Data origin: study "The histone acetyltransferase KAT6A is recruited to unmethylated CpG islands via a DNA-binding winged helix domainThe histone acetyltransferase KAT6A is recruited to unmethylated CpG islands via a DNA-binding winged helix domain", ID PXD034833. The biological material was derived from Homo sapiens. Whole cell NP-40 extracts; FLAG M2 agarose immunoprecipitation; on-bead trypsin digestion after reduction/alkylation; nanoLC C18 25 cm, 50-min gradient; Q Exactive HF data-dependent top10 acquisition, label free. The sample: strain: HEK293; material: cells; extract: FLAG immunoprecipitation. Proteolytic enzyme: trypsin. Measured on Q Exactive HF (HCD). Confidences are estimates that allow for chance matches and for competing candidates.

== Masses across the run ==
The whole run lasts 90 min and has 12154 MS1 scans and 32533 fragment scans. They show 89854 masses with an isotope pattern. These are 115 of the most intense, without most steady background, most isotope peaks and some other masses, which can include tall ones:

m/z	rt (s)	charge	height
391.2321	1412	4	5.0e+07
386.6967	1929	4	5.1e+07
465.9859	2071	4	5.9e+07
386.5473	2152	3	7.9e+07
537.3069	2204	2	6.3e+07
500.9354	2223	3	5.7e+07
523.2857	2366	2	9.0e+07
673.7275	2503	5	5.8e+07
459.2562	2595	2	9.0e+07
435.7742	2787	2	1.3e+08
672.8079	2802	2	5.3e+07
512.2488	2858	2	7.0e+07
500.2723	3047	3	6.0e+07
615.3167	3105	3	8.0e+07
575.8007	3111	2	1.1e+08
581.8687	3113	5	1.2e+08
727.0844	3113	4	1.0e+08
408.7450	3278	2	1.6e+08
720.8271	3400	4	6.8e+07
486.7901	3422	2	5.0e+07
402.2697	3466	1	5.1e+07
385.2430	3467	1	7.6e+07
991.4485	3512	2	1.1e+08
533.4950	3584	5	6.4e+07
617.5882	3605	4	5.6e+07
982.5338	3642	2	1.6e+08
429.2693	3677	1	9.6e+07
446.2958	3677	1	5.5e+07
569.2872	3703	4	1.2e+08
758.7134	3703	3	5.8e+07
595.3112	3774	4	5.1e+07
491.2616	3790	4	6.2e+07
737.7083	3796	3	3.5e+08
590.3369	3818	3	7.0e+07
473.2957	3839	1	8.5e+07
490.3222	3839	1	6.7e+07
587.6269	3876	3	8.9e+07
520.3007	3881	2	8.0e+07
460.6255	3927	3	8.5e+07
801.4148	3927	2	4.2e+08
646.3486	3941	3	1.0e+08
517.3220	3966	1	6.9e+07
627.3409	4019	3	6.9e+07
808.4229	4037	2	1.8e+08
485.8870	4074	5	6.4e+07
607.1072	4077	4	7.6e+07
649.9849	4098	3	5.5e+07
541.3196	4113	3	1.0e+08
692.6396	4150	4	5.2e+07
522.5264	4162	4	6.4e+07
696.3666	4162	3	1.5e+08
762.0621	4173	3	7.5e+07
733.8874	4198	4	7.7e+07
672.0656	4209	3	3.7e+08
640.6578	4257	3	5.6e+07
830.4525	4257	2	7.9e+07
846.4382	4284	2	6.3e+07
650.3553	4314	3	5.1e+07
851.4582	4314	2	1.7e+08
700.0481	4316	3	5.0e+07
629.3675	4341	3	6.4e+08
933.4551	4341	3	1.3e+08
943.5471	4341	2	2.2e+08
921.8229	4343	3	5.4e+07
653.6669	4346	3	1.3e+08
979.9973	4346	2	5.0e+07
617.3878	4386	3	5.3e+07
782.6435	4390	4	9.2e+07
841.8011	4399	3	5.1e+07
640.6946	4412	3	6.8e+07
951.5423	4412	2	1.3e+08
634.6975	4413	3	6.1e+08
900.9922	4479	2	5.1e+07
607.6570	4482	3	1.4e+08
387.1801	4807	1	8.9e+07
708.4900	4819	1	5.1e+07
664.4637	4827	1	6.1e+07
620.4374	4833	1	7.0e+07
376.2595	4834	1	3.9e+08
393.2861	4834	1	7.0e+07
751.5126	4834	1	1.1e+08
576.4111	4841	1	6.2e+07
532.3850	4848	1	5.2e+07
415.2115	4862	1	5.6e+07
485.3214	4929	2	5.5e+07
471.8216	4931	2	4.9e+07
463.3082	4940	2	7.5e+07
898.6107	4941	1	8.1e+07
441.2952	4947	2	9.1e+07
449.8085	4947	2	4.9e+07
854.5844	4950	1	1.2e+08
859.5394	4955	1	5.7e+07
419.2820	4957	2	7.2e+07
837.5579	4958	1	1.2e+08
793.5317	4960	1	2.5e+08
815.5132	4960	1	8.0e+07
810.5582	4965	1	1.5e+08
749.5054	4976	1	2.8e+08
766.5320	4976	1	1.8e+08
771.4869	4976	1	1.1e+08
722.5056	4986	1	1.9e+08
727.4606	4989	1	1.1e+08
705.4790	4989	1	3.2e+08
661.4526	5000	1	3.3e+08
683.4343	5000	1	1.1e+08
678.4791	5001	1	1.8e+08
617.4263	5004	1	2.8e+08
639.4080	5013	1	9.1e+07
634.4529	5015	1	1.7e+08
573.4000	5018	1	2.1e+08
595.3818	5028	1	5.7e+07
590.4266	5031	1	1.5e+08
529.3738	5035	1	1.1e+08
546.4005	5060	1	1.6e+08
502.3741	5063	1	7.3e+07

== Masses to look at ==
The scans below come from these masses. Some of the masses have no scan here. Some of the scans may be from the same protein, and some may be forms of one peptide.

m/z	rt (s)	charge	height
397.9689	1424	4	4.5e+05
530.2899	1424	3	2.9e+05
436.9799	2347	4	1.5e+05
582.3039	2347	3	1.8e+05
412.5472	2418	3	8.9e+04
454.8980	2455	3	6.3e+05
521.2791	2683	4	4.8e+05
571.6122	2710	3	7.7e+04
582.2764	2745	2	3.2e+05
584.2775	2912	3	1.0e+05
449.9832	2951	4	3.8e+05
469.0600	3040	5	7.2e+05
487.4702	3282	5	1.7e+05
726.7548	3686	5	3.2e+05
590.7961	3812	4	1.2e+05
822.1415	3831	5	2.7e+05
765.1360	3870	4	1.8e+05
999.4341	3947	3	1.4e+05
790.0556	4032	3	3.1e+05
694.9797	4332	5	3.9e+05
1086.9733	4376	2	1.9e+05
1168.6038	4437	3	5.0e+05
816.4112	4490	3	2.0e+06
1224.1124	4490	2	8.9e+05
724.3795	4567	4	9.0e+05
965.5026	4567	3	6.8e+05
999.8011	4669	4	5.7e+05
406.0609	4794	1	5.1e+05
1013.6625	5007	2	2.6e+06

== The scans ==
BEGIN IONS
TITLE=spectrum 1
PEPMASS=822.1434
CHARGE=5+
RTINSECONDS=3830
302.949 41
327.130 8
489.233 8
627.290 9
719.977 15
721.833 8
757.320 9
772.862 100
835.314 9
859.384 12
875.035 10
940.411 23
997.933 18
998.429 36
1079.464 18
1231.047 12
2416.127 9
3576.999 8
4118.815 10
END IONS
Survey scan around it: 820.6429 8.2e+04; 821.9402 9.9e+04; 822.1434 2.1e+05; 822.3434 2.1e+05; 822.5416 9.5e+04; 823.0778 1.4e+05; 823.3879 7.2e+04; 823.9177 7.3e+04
Matched peaks: int GDPG = 327.130; y(9)(2+) = 627.290; y(17)(3+) = 719.977; y(12)(2+) = 772.862; b(8) = 835.314; y(21)(3+) = 875.035; y(15)(2+) = 940.411; y(16)(2+) = 997.933; y(16)(2+) 13C = 998.429; y(17)(2+) = 1079.464
Best candidate: SGWSSQSDYYASYYSSQYDYGDPGHWDRYHYSAR as its M+2 isotope, low

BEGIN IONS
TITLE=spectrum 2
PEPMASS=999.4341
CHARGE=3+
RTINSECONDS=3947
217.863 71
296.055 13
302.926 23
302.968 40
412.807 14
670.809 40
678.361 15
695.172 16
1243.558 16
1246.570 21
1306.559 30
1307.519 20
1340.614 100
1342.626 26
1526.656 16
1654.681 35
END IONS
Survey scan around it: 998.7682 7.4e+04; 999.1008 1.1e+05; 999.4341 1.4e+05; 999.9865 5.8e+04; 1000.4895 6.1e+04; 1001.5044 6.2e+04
Matched peaks: y(11)(2+) = 670.809; y(5) = 678.361; y(10) = 1243.558; y(11) = 1340.614; b(14) = 1654.681
Best candidate: MNEEMRESEGLYGQPGDETYQDIFR as its M+2 isotope, low or MN(deam)EEMRESEGLYGQPGDETYQDIFR as its M+1 isotope, very low or MNEEMRESEGLYGQ(deam)PGDETYQDIFR as its M+1 isotope, very low
Either deamidation, or the instrument picked a heavier isotope.

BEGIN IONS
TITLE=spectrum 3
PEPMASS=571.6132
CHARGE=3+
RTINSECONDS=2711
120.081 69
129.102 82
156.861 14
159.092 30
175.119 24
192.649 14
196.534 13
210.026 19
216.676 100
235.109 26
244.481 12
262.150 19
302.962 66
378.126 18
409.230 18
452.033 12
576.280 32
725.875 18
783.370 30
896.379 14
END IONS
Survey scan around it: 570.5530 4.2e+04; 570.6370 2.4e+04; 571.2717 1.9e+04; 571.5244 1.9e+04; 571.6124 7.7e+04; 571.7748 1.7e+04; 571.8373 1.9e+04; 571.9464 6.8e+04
Matched peaks: Imm-F = 120.081; y(1) = 175.119; a(2) = 235.109; y(2) = 262.150; b(3) = 378.126; y(7)(2+) = 409.230; y(5) = 576.280; y(12)(2+) = 725.875; y(13)(2+) = 783.370; b(7) = 896.379
Best candidate: FDDFQKDLKANESR, very high

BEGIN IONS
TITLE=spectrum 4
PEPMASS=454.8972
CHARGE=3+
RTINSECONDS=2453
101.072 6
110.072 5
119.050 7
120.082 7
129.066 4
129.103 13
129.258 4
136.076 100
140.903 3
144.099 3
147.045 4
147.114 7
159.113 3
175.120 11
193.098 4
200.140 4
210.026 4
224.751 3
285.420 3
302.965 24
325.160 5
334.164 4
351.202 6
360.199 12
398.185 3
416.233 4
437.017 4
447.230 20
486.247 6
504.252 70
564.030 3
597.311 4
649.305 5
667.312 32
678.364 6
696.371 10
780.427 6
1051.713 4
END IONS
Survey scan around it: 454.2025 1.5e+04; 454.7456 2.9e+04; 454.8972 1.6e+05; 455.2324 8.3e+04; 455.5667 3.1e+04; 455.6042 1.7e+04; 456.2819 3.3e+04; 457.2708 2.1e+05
Matched peaks: Imm-Q = 101.072; Imm-F = 120.082; Imm-Y = 136.076; y(1) = 175.120; b(2) = 200.140; y(6)-H2O(2+) = 325.160; y(6)(2+) = 334.164; y(3) = 360.199; y(4) = 447.230; y(5)-H2O = 486.247; y(5) = 504.252; b(5) = 597.311; y(6)-H2O = 649.305; y(6) = 667.312; b(6)-H2O = 678.364; b(6) = 696.371
Best candidate: AKFYSVYGSGQR, very high

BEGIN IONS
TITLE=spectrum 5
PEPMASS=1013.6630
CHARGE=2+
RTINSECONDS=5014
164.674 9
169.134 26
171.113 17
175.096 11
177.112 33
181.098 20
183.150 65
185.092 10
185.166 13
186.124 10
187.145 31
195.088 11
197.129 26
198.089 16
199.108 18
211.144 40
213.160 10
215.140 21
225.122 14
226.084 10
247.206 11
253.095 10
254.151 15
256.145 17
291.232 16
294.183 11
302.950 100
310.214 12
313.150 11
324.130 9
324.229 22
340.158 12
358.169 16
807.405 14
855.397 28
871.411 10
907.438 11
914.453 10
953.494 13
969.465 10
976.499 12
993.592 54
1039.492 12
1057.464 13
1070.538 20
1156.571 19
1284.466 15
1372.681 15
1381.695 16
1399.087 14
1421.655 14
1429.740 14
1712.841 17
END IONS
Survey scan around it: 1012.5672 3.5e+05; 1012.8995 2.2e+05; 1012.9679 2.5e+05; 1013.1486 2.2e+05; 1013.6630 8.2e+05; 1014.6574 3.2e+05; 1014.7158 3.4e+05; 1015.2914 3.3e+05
Matched peaks: -
Best candidate: no peptide assigned

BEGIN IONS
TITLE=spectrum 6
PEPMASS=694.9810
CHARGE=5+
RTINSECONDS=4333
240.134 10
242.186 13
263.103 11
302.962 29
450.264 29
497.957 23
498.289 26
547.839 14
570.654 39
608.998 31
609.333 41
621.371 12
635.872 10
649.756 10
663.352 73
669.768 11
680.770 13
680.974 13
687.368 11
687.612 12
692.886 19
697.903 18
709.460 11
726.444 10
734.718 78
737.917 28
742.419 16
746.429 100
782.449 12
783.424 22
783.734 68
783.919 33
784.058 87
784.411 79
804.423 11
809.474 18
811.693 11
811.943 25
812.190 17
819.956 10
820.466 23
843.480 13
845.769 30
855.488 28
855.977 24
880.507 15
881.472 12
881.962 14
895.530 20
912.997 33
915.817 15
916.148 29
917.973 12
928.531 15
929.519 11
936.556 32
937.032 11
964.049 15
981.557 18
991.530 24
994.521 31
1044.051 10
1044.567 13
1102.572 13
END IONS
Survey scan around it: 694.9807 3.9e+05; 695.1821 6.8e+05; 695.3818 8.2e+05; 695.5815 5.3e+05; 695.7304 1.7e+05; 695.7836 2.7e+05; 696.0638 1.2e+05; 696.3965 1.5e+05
Matched peaks: int LK = 242.186; int FD = 263.103; y(7)(2+) = 450.264; y(12)(3+) = 497.957; y(12)(3+) 13C = 498.289; y(14)(3+) = 570.654; y(15)(3+) = 608.998; y(15)(3+) 13C = 609.333; y(16)(3+) = 663.352; y(28)(5+) = 680.770; y(28)(5+) 13C = 680.974; b(12)(2+) = 692.886; y(11)(2+) = 697.903; b(7) = 726.444; y(18)(3+) = 734.718; y(12)-NH3(2+) = 737.917; b(13)(2+) = 742.419; y(12)(2+) = 746.429; y(19)(3+) = 783.734; y(13)(2+) = 819.956; y(20)(3+) = 845.769; y(14)(2+) = 855.488; b(15)(2+) = 881.472; y(15)(2+) = 912.997; y(22)(3+) = 915.817; y(22)(3+) 13C = 916.148; y(16)(2+) = 994.521; y(17)(2+) = 1044.051
Best candidate: AGVLKEKPLWFDVYDAFPPLREPVFQRPR, high

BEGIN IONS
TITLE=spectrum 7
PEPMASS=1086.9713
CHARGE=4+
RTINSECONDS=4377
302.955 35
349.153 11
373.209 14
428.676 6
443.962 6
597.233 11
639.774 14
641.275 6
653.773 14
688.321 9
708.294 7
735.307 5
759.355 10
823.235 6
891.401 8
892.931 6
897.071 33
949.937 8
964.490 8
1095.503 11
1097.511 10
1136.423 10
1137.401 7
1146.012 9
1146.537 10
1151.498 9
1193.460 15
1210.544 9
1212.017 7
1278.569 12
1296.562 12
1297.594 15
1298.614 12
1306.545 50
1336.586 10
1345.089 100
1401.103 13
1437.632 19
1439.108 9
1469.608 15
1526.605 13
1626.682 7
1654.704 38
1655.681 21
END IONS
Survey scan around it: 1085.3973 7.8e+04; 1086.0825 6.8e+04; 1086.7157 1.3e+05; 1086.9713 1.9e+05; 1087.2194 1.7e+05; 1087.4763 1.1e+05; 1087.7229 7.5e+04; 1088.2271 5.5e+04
Matched peaks: int YGQ = 349.153; y(3) = 373.209; b(10)(2+) = 597.233; b(11)(2+) = 653.773; y(6) = 688.321; b(12)(2+) = 735.307; y(7) = 759.355; y(23)(3+) = 897.071; y(16)(2+) = 949.937; y(18)(2+) = 1095.503; b(9) = 1136.423; y(19)(2+) = 1146.012; b(10) = 1193.460; y(20)(2+) = 1210.544; y(22)(2+) = 1296.562; b(11) = 1306.545; y(23)-NH3(2+) = 1336.586; y(23)(2+) = 1345.089; y(25)(2+) = 1437.632; b(12) = 1469.608; b(13) = 1526.605; a(14) = 1626.682; b(14) = 1654.704
Best candidate: MNEEMRESEGLYGQPGDETYQDIFRDFSQMASNNPEK as its M+2 isotope, high

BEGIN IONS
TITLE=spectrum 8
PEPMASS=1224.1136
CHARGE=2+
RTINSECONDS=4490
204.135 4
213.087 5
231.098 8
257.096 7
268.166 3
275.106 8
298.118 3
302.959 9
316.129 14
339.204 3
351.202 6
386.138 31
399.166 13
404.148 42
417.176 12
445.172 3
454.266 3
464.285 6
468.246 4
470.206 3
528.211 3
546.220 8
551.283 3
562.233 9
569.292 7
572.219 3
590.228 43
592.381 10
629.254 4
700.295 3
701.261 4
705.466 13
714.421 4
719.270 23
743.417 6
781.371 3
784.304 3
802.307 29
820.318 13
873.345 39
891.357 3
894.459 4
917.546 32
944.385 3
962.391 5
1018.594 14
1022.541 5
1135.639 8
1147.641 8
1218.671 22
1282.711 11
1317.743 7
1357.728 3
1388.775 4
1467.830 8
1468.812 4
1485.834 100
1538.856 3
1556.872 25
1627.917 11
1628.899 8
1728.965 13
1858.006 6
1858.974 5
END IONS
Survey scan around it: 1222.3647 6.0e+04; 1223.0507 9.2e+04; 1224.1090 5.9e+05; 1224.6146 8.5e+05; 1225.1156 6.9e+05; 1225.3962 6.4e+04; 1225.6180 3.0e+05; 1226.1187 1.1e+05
Matched peaks: y(2) = 204.135; int PD = 213.087; int TE = 231.098; b(2)-H2O = 257.096; int PAV = 268.166; b(2) = 275.106; int EW-H2O = 298.118; int EW = 316.129; int APAV = 339.204; y(3) = 351.202; b(3)-H2O = 386.138; int TEW-H2O = 399.166; b(3) = 404.148; int TEW = 417.176; int EWE = 445.172; int PDIK = 454.266; y(4) = 464.285; int PAVAE = 468.246; int TEWE = 546.220; a(4) = 562.233; int PAVAET = 569.292; b(4)-H2O = 572.219; b(4) = 590.228; y(5) = 592.381; b(5)-H2O = 701.261; y(6) = 705.466; int PDIKLF = 714.421; b(5) = 719.270; y(14)(2+) = 743.417; b(6)-H2O = 802.307; b(6) = 820.318; b(7)-H2O = 873.345; b(7) = 891.357; y(8) = 917.546; b(8)-H2O = 944.385; b(8) = 962.391; y(9) = 1018.594; y(19)(2+) = 1022.541; y(10) = 1147.641; y(11) = 1218.671; y(12) = 1317.743; y(13) = 1388.775; y(14)-H2O = 1467.830; y(14)-NH3 = 1468.812; y(14) = 1485.834; y(15)-H2O = 1538.856; y(15) = 1556.872; y(16) = 1627.917; y(17) = 1728.965; y(18) = 1858.006
Best candidate: (ac)-MTEWETAAPAVAETPDIKLFGK, very high

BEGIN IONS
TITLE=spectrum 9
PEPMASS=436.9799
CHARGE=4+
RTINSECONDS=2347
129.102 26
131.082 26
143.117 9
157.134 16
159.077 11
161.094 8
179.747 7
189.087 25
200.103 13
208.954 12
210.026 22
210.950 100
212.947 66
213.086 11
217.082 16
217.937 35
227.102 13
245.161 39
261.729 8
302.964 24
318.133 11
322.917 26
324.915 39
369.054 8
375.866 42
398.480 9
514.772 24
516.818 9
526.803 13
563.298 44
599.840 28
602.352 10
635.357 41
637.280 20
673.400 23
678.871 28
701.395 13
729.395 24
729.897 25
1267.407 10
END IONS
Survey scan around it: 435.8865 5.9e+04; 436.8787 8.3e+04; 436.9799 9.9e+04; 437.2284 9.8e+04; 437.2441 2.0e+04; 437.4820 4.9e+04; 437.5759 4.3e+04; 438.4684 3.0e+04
Matched peaks: y(1)-H2O = 129.102; a(2) = 131.082; b(2) = 159.077; y(10)(2+) = 599.840; y(11)(2+) = 635.357; y(12)(2+) = 678.871; y(13)(2+) = 729.395; y(13)(2+) 13C = 729.897
Best candidate: ASETSAFSRPVLSHQK, high

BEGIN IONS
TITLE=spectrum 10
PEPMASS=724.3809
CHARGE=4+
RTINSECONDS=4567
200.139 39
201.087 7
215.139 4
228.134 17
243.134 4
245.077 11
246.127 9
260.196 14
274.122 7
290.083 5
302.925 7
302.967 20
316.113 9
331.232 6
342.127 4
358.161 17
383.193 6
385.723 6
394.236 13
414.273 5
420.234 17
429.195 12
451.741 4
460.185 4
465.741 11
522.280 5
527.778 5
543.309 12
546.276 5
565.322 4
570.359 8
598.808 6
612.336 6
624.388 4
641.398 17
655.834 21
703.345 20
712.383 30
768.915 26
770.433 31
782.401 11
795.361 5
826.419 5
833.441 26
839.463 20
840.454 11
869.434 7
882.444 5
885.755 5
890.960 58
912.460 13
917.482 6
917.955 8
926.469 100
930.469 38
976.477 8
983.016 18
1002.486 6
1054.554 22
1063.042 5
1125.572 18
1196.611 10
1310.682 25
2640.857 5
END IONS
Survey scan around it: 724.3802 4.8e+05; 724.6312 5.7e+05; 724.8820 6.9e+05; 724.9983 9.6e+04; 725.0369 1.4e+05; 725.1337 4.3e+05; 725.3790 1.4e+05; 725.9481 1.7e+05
Matched peaks: a(2) = 200.139; int AE = 201.087; int TI = 215.139; b(2) = 228.134; int EL = 243.134; int DE = 245.077; int C(cam)L-CO = 246.127; y(2) = 260.196; int C(cam)L = 274.122; int ADE = 316.113; y(3) = 331.232; int DEL = 358.161; y(7)-NH3(2+) = 383.193; b(7)(2+) = 385.723; int KTIA = 414.273; int LADE = 429.195; int C(cam)LAD = 460.185; b(8)(2+) = 465.741; b(9)(2+) = 522.280; y(10)(2+) = 527.778; b(5) = 570.359; y(12)(2+) = 598.808; b(6) = 641.398; y(13)(2+) = 655.834; y(14)(2+) = 712.383; y(15)(2+) = 768.915; b(7) = 770.433; y(7) = 782.401; y(16)(2+) = 833.441; y(8) = 869.434; y(17)-NH3(2+) = 882.444; y(17)(2+) = 890.960; b(8)-H2O = 912.460; y(18)-H2O(2+) = 917.482; y(18)-NH3(2+) = 917.955; y(9) = 926.469; b(8) = 930.469; y(19)(2+) = 983.016; y(10) = 1054.554; y(20)(2+) = 1063.042; y(11) = 1125.572; y(12) = 1196.611; y(13) = 1310.682
Best candidate: NIKTIAEC(cam)LADELINAAKGSSNSYAIK, very high

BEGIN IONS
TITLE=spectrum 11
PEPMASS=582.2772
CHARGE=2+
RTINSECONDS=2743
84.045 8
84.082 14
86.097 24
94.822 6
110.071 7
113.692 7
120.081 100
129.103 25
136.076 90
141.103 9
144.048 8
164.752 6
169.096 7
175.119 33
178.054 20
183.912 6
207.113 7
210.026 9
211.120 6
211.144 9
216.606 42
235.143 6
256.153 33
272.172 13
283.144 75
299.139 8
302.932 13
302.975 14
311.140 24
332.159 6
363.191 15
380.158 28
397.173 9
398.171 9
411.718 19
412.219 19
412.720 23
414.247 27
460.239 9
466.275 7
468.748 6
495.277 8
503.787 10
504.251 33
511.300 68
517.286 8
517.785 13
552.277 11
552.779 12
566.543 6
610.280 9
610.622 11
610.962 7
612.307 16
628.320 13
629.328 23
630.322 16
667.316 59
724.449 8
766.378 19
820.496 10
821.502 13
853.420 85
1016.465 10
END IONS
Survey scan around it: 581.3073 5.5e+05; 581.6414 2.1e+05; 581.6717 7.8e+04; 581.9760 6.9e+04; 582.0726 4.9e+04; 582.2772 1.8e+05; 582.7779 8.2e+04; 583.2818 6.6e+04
Relative to scan 4, this peptide measures about 199.13 Da lighter. Recurring here: scan 4's y(1), y(5) and y(6). Shifted by that mass: scan 4's b(5) to 398.171 (b(3) here).
Matched peaks: Imm-Q-NH3 = 84.045; Imm-F = 120.081; Imm-Y = 136.076; y(1) = 175.119; a(2) = 283.144; b(2) = 311.140; b(3)-H2O = 380.158; b(3) = 398.171; y(5) = 504.251; y(6) = 667.316; y(7) = 766.378; y(8) = 853.420; y(9) = 1016.465
Best candidate: FYSVYGSGQR, very high

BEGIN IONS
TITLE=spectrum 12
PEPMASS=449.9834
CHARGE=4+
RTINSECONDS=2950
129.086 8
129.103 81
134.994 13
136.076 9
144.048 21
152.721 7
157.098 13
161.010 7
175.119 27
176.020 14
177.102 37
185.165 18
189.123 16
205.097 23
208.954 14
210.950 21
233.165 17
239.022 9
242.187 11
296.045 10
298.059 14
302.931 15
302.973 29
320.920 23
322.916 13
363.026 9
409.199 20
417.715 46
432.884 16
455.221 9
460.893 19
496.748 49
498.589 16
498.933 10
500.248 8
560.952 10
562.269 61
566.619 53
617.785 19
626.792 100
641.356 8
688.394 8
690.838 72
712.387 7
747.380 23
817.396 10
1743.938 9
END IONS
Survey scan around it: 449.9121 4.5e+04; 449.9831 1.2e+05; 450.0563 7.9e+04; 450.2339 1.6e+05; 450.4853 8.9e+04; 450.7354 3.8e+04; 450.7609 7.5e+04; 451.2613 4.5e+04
Matched peaks: a(2) = 129.103; Imm-Y = 136.076; b(2) = 157.098; y(1) = 175.119; int GF-CO = 177.102; int GF = 205.097; int LK = 242.187; y(7)-NH3(2+) = 409.199; y(7)(2+) = 417.715; y(12)(3+) = 460.893; y(9)(2+) = 496.748; b(14)(3+) = 498.589; y(10)(2+) = 562.269; y(15)(3+) = 566.619; y(11)-H2O(2+) = 617.785; y(11)(2+) = 626.792; y(12)(2+) = 690.838; b(14)(2+) = 747.380; y(7)-NH3 = 817.396
Best candidate: VGFLKEMGTPGYRGER, very high

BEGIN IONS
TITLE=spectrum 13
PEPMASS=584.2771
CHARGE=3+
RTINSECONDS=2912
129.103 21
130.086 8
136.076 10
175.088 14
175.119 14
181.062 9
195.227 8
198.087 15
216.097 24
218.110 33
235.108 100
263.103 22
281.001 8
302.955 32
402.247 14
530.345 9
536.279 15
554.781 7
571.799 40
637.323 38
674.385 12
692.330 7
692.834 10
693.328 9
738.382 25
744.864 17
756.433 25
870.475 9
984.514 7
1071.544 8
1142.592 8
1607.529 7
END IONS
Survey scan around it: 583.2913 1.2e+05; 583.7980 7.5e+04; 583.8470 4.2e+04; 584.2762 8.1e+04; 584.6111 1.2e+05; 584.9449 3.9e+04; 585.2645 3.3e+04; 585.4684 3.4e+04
Matched peaks: y(1) = 175.119; int SQ-H2O = 198.087; int SQ = 216.097; a(2) = 235.108; b(2) = 263.103; y(3) = 402.247; y(4) = 530.345; y(9)(2+) = 536.279; y(10)(2+) = 571.799; y(11)(2+) = 637.323; y(12)-NH3(2+) = 692.834; y(13)(2+) = 744.864; y(6) = 756.433; y(7) = 870.475; y(8) = 984.514; y(9) = 1071.544; y(10) = 1142.592
Best candidate: DFSQMASNNPEKLNR, very high

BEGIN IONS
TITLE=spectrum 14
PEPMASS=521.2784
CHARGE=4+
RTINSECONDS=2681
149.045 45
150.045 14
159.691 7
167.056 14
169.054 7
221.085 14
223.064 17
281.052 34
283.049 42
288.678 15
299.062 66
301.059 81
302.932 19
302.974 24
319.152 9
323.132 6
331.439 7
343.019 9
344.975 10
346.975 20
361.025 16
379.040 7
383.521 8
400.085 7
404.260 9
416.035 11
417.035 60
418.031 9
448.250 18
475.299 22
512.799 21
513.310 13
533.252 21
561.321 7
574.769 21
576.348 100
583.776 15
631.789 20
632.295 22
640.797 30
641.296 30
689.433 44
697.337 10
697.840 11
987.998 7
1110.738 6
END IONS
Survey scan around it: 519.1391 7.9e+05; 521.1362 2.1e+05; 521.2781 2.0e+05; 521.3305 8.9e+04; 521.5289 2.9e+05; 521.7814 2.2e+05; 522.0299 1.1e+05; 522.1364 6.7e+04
Matched peaks: y(5)(2+) = 288.678; b(5)(2+) = 319.152; y(3) = 404.260; y(4) = 475.299; b(9)(2+) = 533.252; b(10)-H2O(2+) = 574.769; y(5) = 576.348; b(10)(2+) = 583.776; b(11)-H2O(2+) = 631.789; b(11)-NH3(2+) = 632.295; b(11)(2+) = 640.797; b(11)(2+) 13C = 641.296; y(6) = 689.433; b(12)(2+) = 697.337; b(12)(2+) 13C = 697.840
Best candidate: NKQHEVEEATNILTATRK, high

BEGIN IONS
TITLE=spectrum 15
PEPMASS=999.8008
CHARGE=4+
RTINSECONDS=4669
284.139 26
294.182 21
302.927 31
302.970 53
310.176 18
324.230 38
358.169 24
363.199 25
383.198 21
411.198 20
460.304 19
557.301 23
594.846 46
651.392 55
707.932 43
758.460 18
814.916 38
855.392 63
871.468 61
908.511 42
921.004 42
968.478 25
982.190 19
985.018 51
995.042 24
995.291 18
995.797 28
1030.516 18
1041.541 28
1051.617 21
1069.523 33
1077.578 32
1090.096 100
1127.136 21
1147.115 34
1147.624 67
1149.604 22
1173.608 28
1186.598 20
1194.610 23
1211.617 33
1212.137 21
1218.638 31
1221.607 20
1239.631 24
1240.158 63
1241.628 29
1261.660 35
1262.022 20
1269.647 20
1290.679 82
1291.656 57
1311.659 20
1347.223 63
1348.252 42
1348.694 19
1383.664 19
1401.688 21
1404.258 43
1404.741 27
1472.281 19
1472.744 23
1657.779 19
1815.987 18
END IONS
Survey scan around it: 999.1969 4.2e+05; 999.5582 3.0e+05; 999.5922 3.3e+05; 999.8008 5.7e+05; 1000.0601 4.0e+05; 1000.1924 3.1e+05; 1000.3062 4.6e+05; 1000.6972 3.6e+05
Matched peaks: b(3)-NH3 = 324.230; y(3) = 363.199; y(11)(3+) = 411.198; b(4)-H2O = 460.304; b(10)(2+) = 594.846; b(11)(2+) = 651.392; b(12)(2+) = 707.932; b(13)(2+) = 758.460; y(15)(2+) = 814.916; y(16)(2+) = 871.468; b(16)(2+) = 908.511; y(17)(2+) = 921.004; y(18)(2+) = 985.018; precursor-NH3(4+) = 995.042; precursor-NH3(4+) 13C = 995.291; b(9) = 1051.617; y(20)(2+) = 1090.096; b(20)(2+) = 1127.136; y(21)(2+) = 1147.115; y(21)(2+) 13C = 1147.624; y(22)(2+) = 1211.617; y(33)(3+) = 1218.638; y(23)(2+) = 1240.158; y(24)(2+) = 1290.679; y(25)(2+) = 1347.223; y(27)(2+) = 1472.281; b(16) = 1815.987
Best candidate: IVKHAFEIIHLLTGENPLQVLVNAIINSGPREDSTR as its M+2 isotope, high

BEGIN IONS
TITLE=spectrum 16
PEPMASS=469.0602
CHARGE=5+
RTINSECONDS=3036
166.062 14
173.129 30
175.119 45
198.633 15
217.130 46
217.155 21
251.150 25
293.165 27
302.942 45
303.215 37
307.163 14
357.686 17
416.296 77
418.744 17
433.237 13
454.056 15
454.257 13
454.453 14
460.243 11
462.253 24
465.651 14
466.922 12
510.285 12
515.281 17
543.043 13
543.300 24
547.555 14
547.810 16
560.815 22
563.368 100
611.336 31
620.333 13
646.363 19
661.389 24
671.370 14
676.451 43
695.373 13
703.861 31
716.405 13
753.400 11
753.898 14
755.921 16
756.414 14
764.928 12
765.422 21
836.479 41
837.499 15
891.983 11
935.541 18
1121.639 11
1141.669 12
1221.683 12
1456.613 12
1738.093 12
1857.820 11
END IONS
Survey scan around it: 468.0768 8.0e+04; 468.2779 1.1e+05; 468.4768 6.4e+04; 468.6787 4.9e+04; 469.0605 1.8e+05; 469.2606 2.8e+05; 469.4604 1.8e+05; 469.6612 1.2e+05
Matched peaks: y(1) = 175.119; int LH = 251.150; y(2) = 303.215; b(6)(2+) = 307.163; b(7)(2+) = 357.686; y(3) = 416.296; y(6)(2+) = 418.744; precursor-NH3(5+) = 465.651; y(13)(3+) = 510.285; y(14)(3+) = 543.300; b(11)(2+) = 560.815; y(4) = 563.368; b(12)(2+) = 611.336; y(17)(3+) = 646.363; y(11)-NH3(2+) = 671.370; y(5) = 676.451; b(14)(2+) = 703.861; b(15)(2+) = 753.400; b(15)(2+) 13C = 753.898; y(13)-H2O(2+) = 755.921; y(13)-NH3(2+) = 756.414; y(13)(2+) = 764.928; y(6) = 836.479; y(16)-NH3(2+) = 891.983; y(7) = 935.541; y(10) = 1221.683
Best candidate: GPLHHATVLGHTGQVC(cam)LFLKR, very high

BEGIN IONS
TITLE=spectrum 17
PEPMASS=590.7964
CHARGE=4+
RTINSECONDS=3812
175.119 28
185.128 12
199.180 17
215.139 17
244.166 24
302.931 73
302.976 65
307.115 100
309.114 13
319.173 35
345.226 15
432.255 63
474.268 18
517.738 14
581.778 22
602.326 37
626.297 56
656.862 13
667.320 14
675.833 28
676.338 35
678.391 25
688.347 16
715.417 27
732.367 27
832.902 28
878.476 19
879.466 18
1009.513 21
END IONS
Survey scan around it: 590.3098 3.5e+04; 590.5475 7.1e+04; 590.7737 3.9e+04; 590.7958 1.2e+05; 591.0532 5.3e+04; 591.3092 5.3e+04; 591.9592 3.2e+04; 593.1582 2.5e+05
Matched peaks: y(1) = 175.119; y(3) = 345.226; y(4) = 474.268; b(9)-H2O(2+) = 517.738; b(10)-H2O(2+) = 581.778; y(5) = 602.326; b(11)(2+) = 626.297; b(12)-NH3(2+) = 667.320; b(12)(2+) = 675.833; b(12)(2+) 13C = 676.338; b(6) = 688.347; y(6) = 715.417; y(7) = 878.476; y(8) = 1009.513
Best candidate: THHALQNYSQAVMYLQEGLR as its M+1 isotope, high

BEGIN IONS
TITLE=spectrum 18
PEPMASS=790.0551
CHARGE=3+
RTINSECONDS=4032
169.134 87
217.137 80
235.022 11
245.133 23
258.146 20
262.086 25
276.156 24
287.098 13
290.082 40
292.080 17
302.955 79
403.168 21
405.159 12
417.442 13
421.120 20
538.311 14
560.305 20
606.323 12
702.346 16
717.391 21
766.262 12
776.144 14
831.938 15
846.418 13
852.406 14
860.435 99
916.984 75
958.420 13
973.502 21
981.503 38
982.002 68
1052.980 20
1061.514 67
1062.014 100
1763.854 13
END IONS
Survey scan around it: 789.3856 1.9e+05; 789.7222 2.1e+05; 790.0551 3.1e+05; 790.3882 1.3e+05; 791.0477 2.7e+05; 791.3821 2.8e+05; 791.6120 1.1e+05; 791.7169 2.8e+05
Matched peaks: a(2) = 217.137; b(2) = 245.133; y(2)-H2O = 258.146; int C(cam)E-CO = 262.086; y(2) = 276.156; int GND = 287.098; int C(cam)E = 290.082; int MC(cam) = 292.080; int C(cam)EL = 403.168; b(3) = 405.159; int MC(cam)E = 421.120; y(5) = 560.305; y(12)(2+) = 717.391; y(14)(2+) = 831.938; y(7) = 852.406; y(15)(2+) = 860.435; y(16)(2+) = 916.984; y(17)(2+) = 981.503; y(17)(2+) 13C = 982.002; y(18)(2+) = 1061.514; y(18)(2+) 13C = 1062.014
Best candidate: LMC(cam)ELGNDVINRVYEANVEK as its M+2 isotope, high

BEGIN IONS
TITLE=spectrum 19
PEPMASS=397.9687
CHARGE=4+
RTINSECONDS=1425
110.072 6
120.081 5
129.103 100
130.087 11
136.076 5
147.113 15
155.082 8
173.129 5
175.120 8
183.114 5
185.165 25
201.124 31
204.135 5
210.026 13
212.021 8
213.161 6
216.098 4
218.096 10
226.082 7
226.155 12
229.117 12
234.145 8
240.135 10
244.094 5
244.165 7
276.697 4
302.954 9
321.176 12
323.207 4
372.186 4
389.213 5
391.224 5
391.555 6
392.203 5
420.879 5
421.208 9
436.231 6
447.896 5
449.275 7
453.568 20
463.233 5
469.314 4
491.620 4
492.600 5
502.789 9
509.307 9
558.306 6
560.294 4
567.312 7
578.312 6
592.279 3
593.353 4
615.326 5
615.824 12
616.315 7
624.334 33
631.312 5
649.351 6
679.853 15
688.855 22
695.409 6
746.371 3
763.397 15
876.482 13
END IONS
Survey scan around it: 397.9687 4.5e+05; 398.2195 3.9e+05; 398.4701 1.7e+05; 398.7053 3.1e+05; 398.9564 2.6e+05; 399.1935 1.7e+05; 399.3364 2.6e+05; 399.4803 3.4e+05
Matched peaks: y(1)-H2O = 129.103; y(1)-NH3 = 130.087; y(1) = 147.113; a(2) = 185.165; b(2) = 213.161; y(2) = 234.145; y(3) = 321.176; int NEK = 372.186; y(4) = 449.275; y(13)(3+) = 492.600; y(9)(2+) = 502.789; y(10)-H2O(2+) = 558.306; y(10)(2+) = 567.312; y(5) = 578.312; y(11)-H2O(2+) = 615.326; y(11)-NH3(2+) = 615.824; y(11)(2+) = 624.334; y(6) = 649.351; y(12)-H2O(2+) = 679.853; y(12)(2+) = 688.855; y(7)-NH3 = 746.371; y(7) = 763.397; y(8) = 876.482
Best candidate: IVENEKINAEKSSK, very high

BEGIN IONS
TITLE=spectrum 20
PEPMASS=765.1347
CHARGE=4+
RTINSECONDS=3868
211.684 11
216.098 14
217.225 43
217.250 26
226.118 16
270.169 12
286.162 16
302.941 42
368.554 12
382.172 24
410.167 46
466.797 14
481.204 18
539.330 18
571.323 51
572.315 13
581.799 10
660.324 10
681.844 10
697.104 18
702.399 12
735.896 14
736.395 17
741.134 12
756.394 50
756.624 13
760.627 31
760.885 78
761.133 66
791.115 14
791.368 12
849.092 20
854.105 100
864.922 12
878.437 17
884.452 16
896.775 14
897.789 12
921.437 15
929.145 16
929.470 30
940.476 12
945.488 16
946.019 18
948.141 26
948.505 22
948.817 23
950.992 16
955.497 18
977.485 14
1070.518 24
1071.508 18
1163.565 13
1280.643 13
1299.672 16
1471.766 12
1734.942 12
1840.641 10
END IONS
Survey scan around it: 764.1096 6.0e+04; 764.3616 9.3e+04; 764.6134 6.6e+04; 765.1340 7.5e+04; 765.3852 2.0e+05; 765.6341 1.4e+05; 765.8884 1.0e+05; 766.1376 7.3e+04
Matched peaks: b(2) = 216.098; int QP = 226.118; y(5)(2+) = 286.162; b(5)-NH3 = 410.167; b(6)-NH3 = 481.204; y(5) = 571.323; y(25)(4+) = 697.104; y(7) = 756.394; precursor-H2O(4+) = 760.627; precursor-NH3(4+) = 760.885; precursor-NH3(4+) 13C = 761.133; y(22)(3+) = 854.105; y(8) = 884.452; y(24)(3+) = 896.775; b(17)-H2O(2+) = 921.437; y(25)(3+) = 929.145; y(26)(3+) = 948.141; y(9) = 955.497; y(10) = 1070.518; y(22)(2+) = 1280.643; y(12) = 1299.672
Best candidate: QSGPGAPNLDRFYQQVTKDAQGQPGLER, high

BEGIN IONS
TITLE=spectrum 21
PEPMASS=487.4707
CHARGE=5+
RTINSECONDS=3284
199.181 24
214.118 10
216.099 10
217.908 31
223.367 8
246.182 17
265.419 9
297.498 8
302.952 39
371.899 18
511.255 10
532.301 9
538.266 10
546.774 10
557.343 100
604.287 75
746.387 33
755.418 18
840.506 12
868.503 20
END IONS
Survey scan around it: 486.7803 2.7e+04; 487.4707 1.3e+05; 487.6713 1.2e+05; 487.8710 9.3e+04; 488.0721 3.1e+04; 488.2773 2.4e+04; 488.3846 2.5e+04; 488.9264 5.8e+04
Matched peaks: int QS = 216.099; y(2) = 246.182; y(10)(3+) = 371.899; b(9)(2+) = 511.255; b(10)-NH3(2+) = 538.266; b(10)(2+) = 546.774; y(10)(2+) = 557.343; b(11)(2+) = 604.287
Best candidate: GSKKNYQSQADIPIRSPFGIVK, low

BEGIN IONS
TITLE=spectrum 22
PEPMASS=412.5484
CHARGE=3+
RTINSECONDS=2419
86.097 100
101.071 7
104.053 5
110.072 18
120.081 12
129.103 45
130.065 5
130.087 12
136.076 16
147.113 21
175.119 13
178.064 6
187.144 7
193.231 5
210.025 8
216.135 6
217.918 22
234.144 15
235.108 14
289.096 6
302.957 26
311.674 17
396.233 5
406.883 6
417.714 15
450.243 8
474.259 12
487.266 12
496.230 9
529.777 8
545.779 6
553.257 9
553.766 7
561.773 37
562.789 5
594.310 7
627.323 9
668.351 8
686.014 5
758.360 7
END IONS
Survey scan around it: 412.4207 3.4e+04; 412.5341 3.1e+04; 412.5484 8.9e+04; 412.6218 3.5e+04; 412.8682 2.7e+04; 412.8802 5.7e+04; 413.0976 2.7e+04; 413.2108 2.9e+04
Matched peaks: -
Best candidate: not identified

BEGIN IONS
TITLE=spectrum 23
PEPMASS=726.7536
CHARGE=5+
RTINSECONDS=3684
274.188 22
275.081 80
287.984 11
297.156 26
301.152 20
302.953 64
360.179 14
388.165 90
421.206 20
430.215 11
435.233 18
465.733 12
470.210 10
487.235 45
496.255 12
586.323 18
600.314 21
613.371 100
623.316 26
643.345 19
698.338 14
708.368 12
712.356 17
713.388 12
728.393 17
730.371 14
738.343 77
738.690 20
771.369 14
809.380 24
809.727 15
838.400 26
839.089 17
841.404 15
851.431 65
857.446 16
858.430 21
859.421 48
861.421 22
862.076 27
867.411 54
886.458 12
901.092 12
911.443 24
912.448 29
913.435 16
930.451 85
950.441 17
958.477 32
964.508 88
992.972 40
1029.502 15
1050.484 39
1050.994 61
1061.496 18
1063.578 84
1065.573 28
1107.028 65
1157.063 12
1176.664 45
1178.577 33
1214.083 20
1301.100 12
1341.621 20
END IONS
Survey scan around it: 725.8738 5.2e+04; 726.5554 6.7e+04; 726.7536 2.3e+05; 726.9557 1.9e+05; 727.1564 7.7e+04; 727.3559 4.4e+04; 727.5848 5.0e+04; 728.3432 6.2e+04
Matched peaks: y(2) = 274.188; int SNV = 301.152; b(8)-H2O(2+) = 421.206; b(8)(2+) = 430.215; b(9)(2+) = 465.733; b(5) = 586.323; y(5) = 613.371; b(6) = 643.345; b(7)-H2O = 712.356; y(6) = 728.393; b(7) = 730.371; y(19)(3+) = 738.343; y(20)(3+) = 771.369; y(21)(3+) = 809.380; y(22)(3+) = 838.400; b(8)-H2O = 841.404; y(7) = 857.446; b(8) = 859.421; y(23)(3+) = 867.411; y(16)(2+) = 911.443; b(9)-H2O = 912.448; b(9)-NH3 = 913.435; b(9) = 930.451; y(8) = 958.477; y(17)(2+) = 992.972; b(10) = 1029.502; y(18)(2+) = 1050.484; y(18)(2+) 13C = 1050.994; y(19)(2+) = 1107.028; y(10) = 1178.577; y(11) = 1341.621
Best candidate: NKETLGSEAVSSNVIDYGHASKYGYTEDPLEVR as its M+1 isotope, low or NKETLGSEAVSSN(deam)VIDYGHASKYGYTEDPLEVR, very low
Either deamidation, or the instrument picked a heavier isotope.

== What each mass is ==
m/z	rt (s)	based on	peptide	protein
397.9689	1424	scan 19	IVENEKINAEKSSK	DPY30
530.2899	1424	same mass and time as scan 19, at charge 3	IVENEKINAEKSSK	DPY30
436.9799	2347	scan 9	ASETSAFSRPVLSHQK	TTC28
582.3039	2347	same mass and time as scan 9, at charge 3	ASETSAFSRPVLSHQK	TTC28
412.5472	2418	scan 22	unknown	-
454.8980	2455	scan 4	AKFYSVYGSGQR	MRPS23
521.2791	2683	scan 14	NKQHEVEEATNILTATRK	ACAP2
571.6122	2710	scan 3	FDDFQKDLKANESR	SPTAN1
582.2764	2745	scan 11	FYSVYGSGQR	MRPS23
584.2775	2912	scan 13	DFSQMASNNPEKLNR	ACAP2
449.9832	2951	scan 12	VGFLKEMGTPGYRGER	RPL7L1
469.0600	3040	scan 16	GPLHHATVLGHTGQVC(cam)LFLKR	ACAP2
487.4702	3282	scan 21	GSKKNYQSQADIPIRSPFGIVK (uncertain)	ZNF638, if the peptide is right
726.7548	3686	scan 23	NKETLGSEAVSSNVIDYGHASKYGYTEDPLEVR as its M+1 isotope (uncertain)	ZNF638
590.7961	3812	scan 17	THHALQNYSQAVMYLQEGLR as its M+1 isotope	TTC28
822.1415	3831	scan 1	SGWSSQSDYYASYYSSQYDYGDPGHWDRYHYSAR as its M+2 isotope (uncertain)	SEC16A, if the peptide is right
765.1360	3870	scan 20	QSGPGAPNLDRFYQQVTKDAQGQPGLER	SEC16A
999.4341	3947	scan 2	MNEEMRESEGLYGQPGDETYQDIFR as its M+2 isotope (only a guess)	ACAP2, if the peptide is right
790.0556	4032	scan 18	LMC(cam)ELGNDVINRVYEANVEK as its M+2 isotope	ACAP2
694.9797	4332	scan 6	AGVLKEKPLWFDVYDAFPPLREPVFQRPR	MRPS23
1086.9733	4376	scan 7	MNEEMRESEGLYGQPGDETYQDIFRDFSQMASNNPEK as its M+2 isotope	ACAP2
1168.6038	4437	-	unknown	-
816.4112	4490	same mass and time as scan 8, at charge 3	(ac)-MTEWETAAPAVAETPDIKLFGK	RPS5
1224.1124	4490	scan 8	(ac)-MTEWETAAPAVAETPDIKLFGK	RPS5
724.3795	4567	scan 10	NIKTIAEC(cam)LADELINAAKGSSNSYAIK	RPS5
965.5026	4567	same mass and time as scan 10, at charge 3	NIKTIAEC(cam)LADELINAAKGSSNSYAIK	RPS5
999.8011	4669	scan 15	IVKHAFEIIHLLTGENPLQVLVNAIINSGPREDSTR as its M+2 isotope	RPS5
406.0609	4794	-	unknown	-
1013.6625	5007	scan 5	unknown	-

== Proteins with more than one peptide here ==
- Scans 4, 6 and 11: 3 peptides of Small ribosomal subunit protein mS23 (MRPS23, Q9Y3D9). These scans cover residues 22-50 and 72-83 of its 190 residues.
- Scans 7, 13, 14, 16 and 18: 5 peptides of Arf-GAP with coiled-coil, ANK repeat and PH domain-containing protein 2 (ACAP2, Q15057). These scans cover residues 147-164, 466-485, 676-696 and 731-770 of its 778 residues. Scan 2 may belong here too.
- Scans 8, 10 and 15: 3 peptides of Small ribosomal subunit protein uS7 (RPS5, P46782). These scans cover residues 1-22, 92-127 and 165-191 of its 204 residues.
- Scans 9 and 17: 2 peptides of Tetratricopeptide repeat protein 28 (TTC28, Q96AY4). These scans cover residues 1086-1105 and 2208-2223 of its 2481 residues.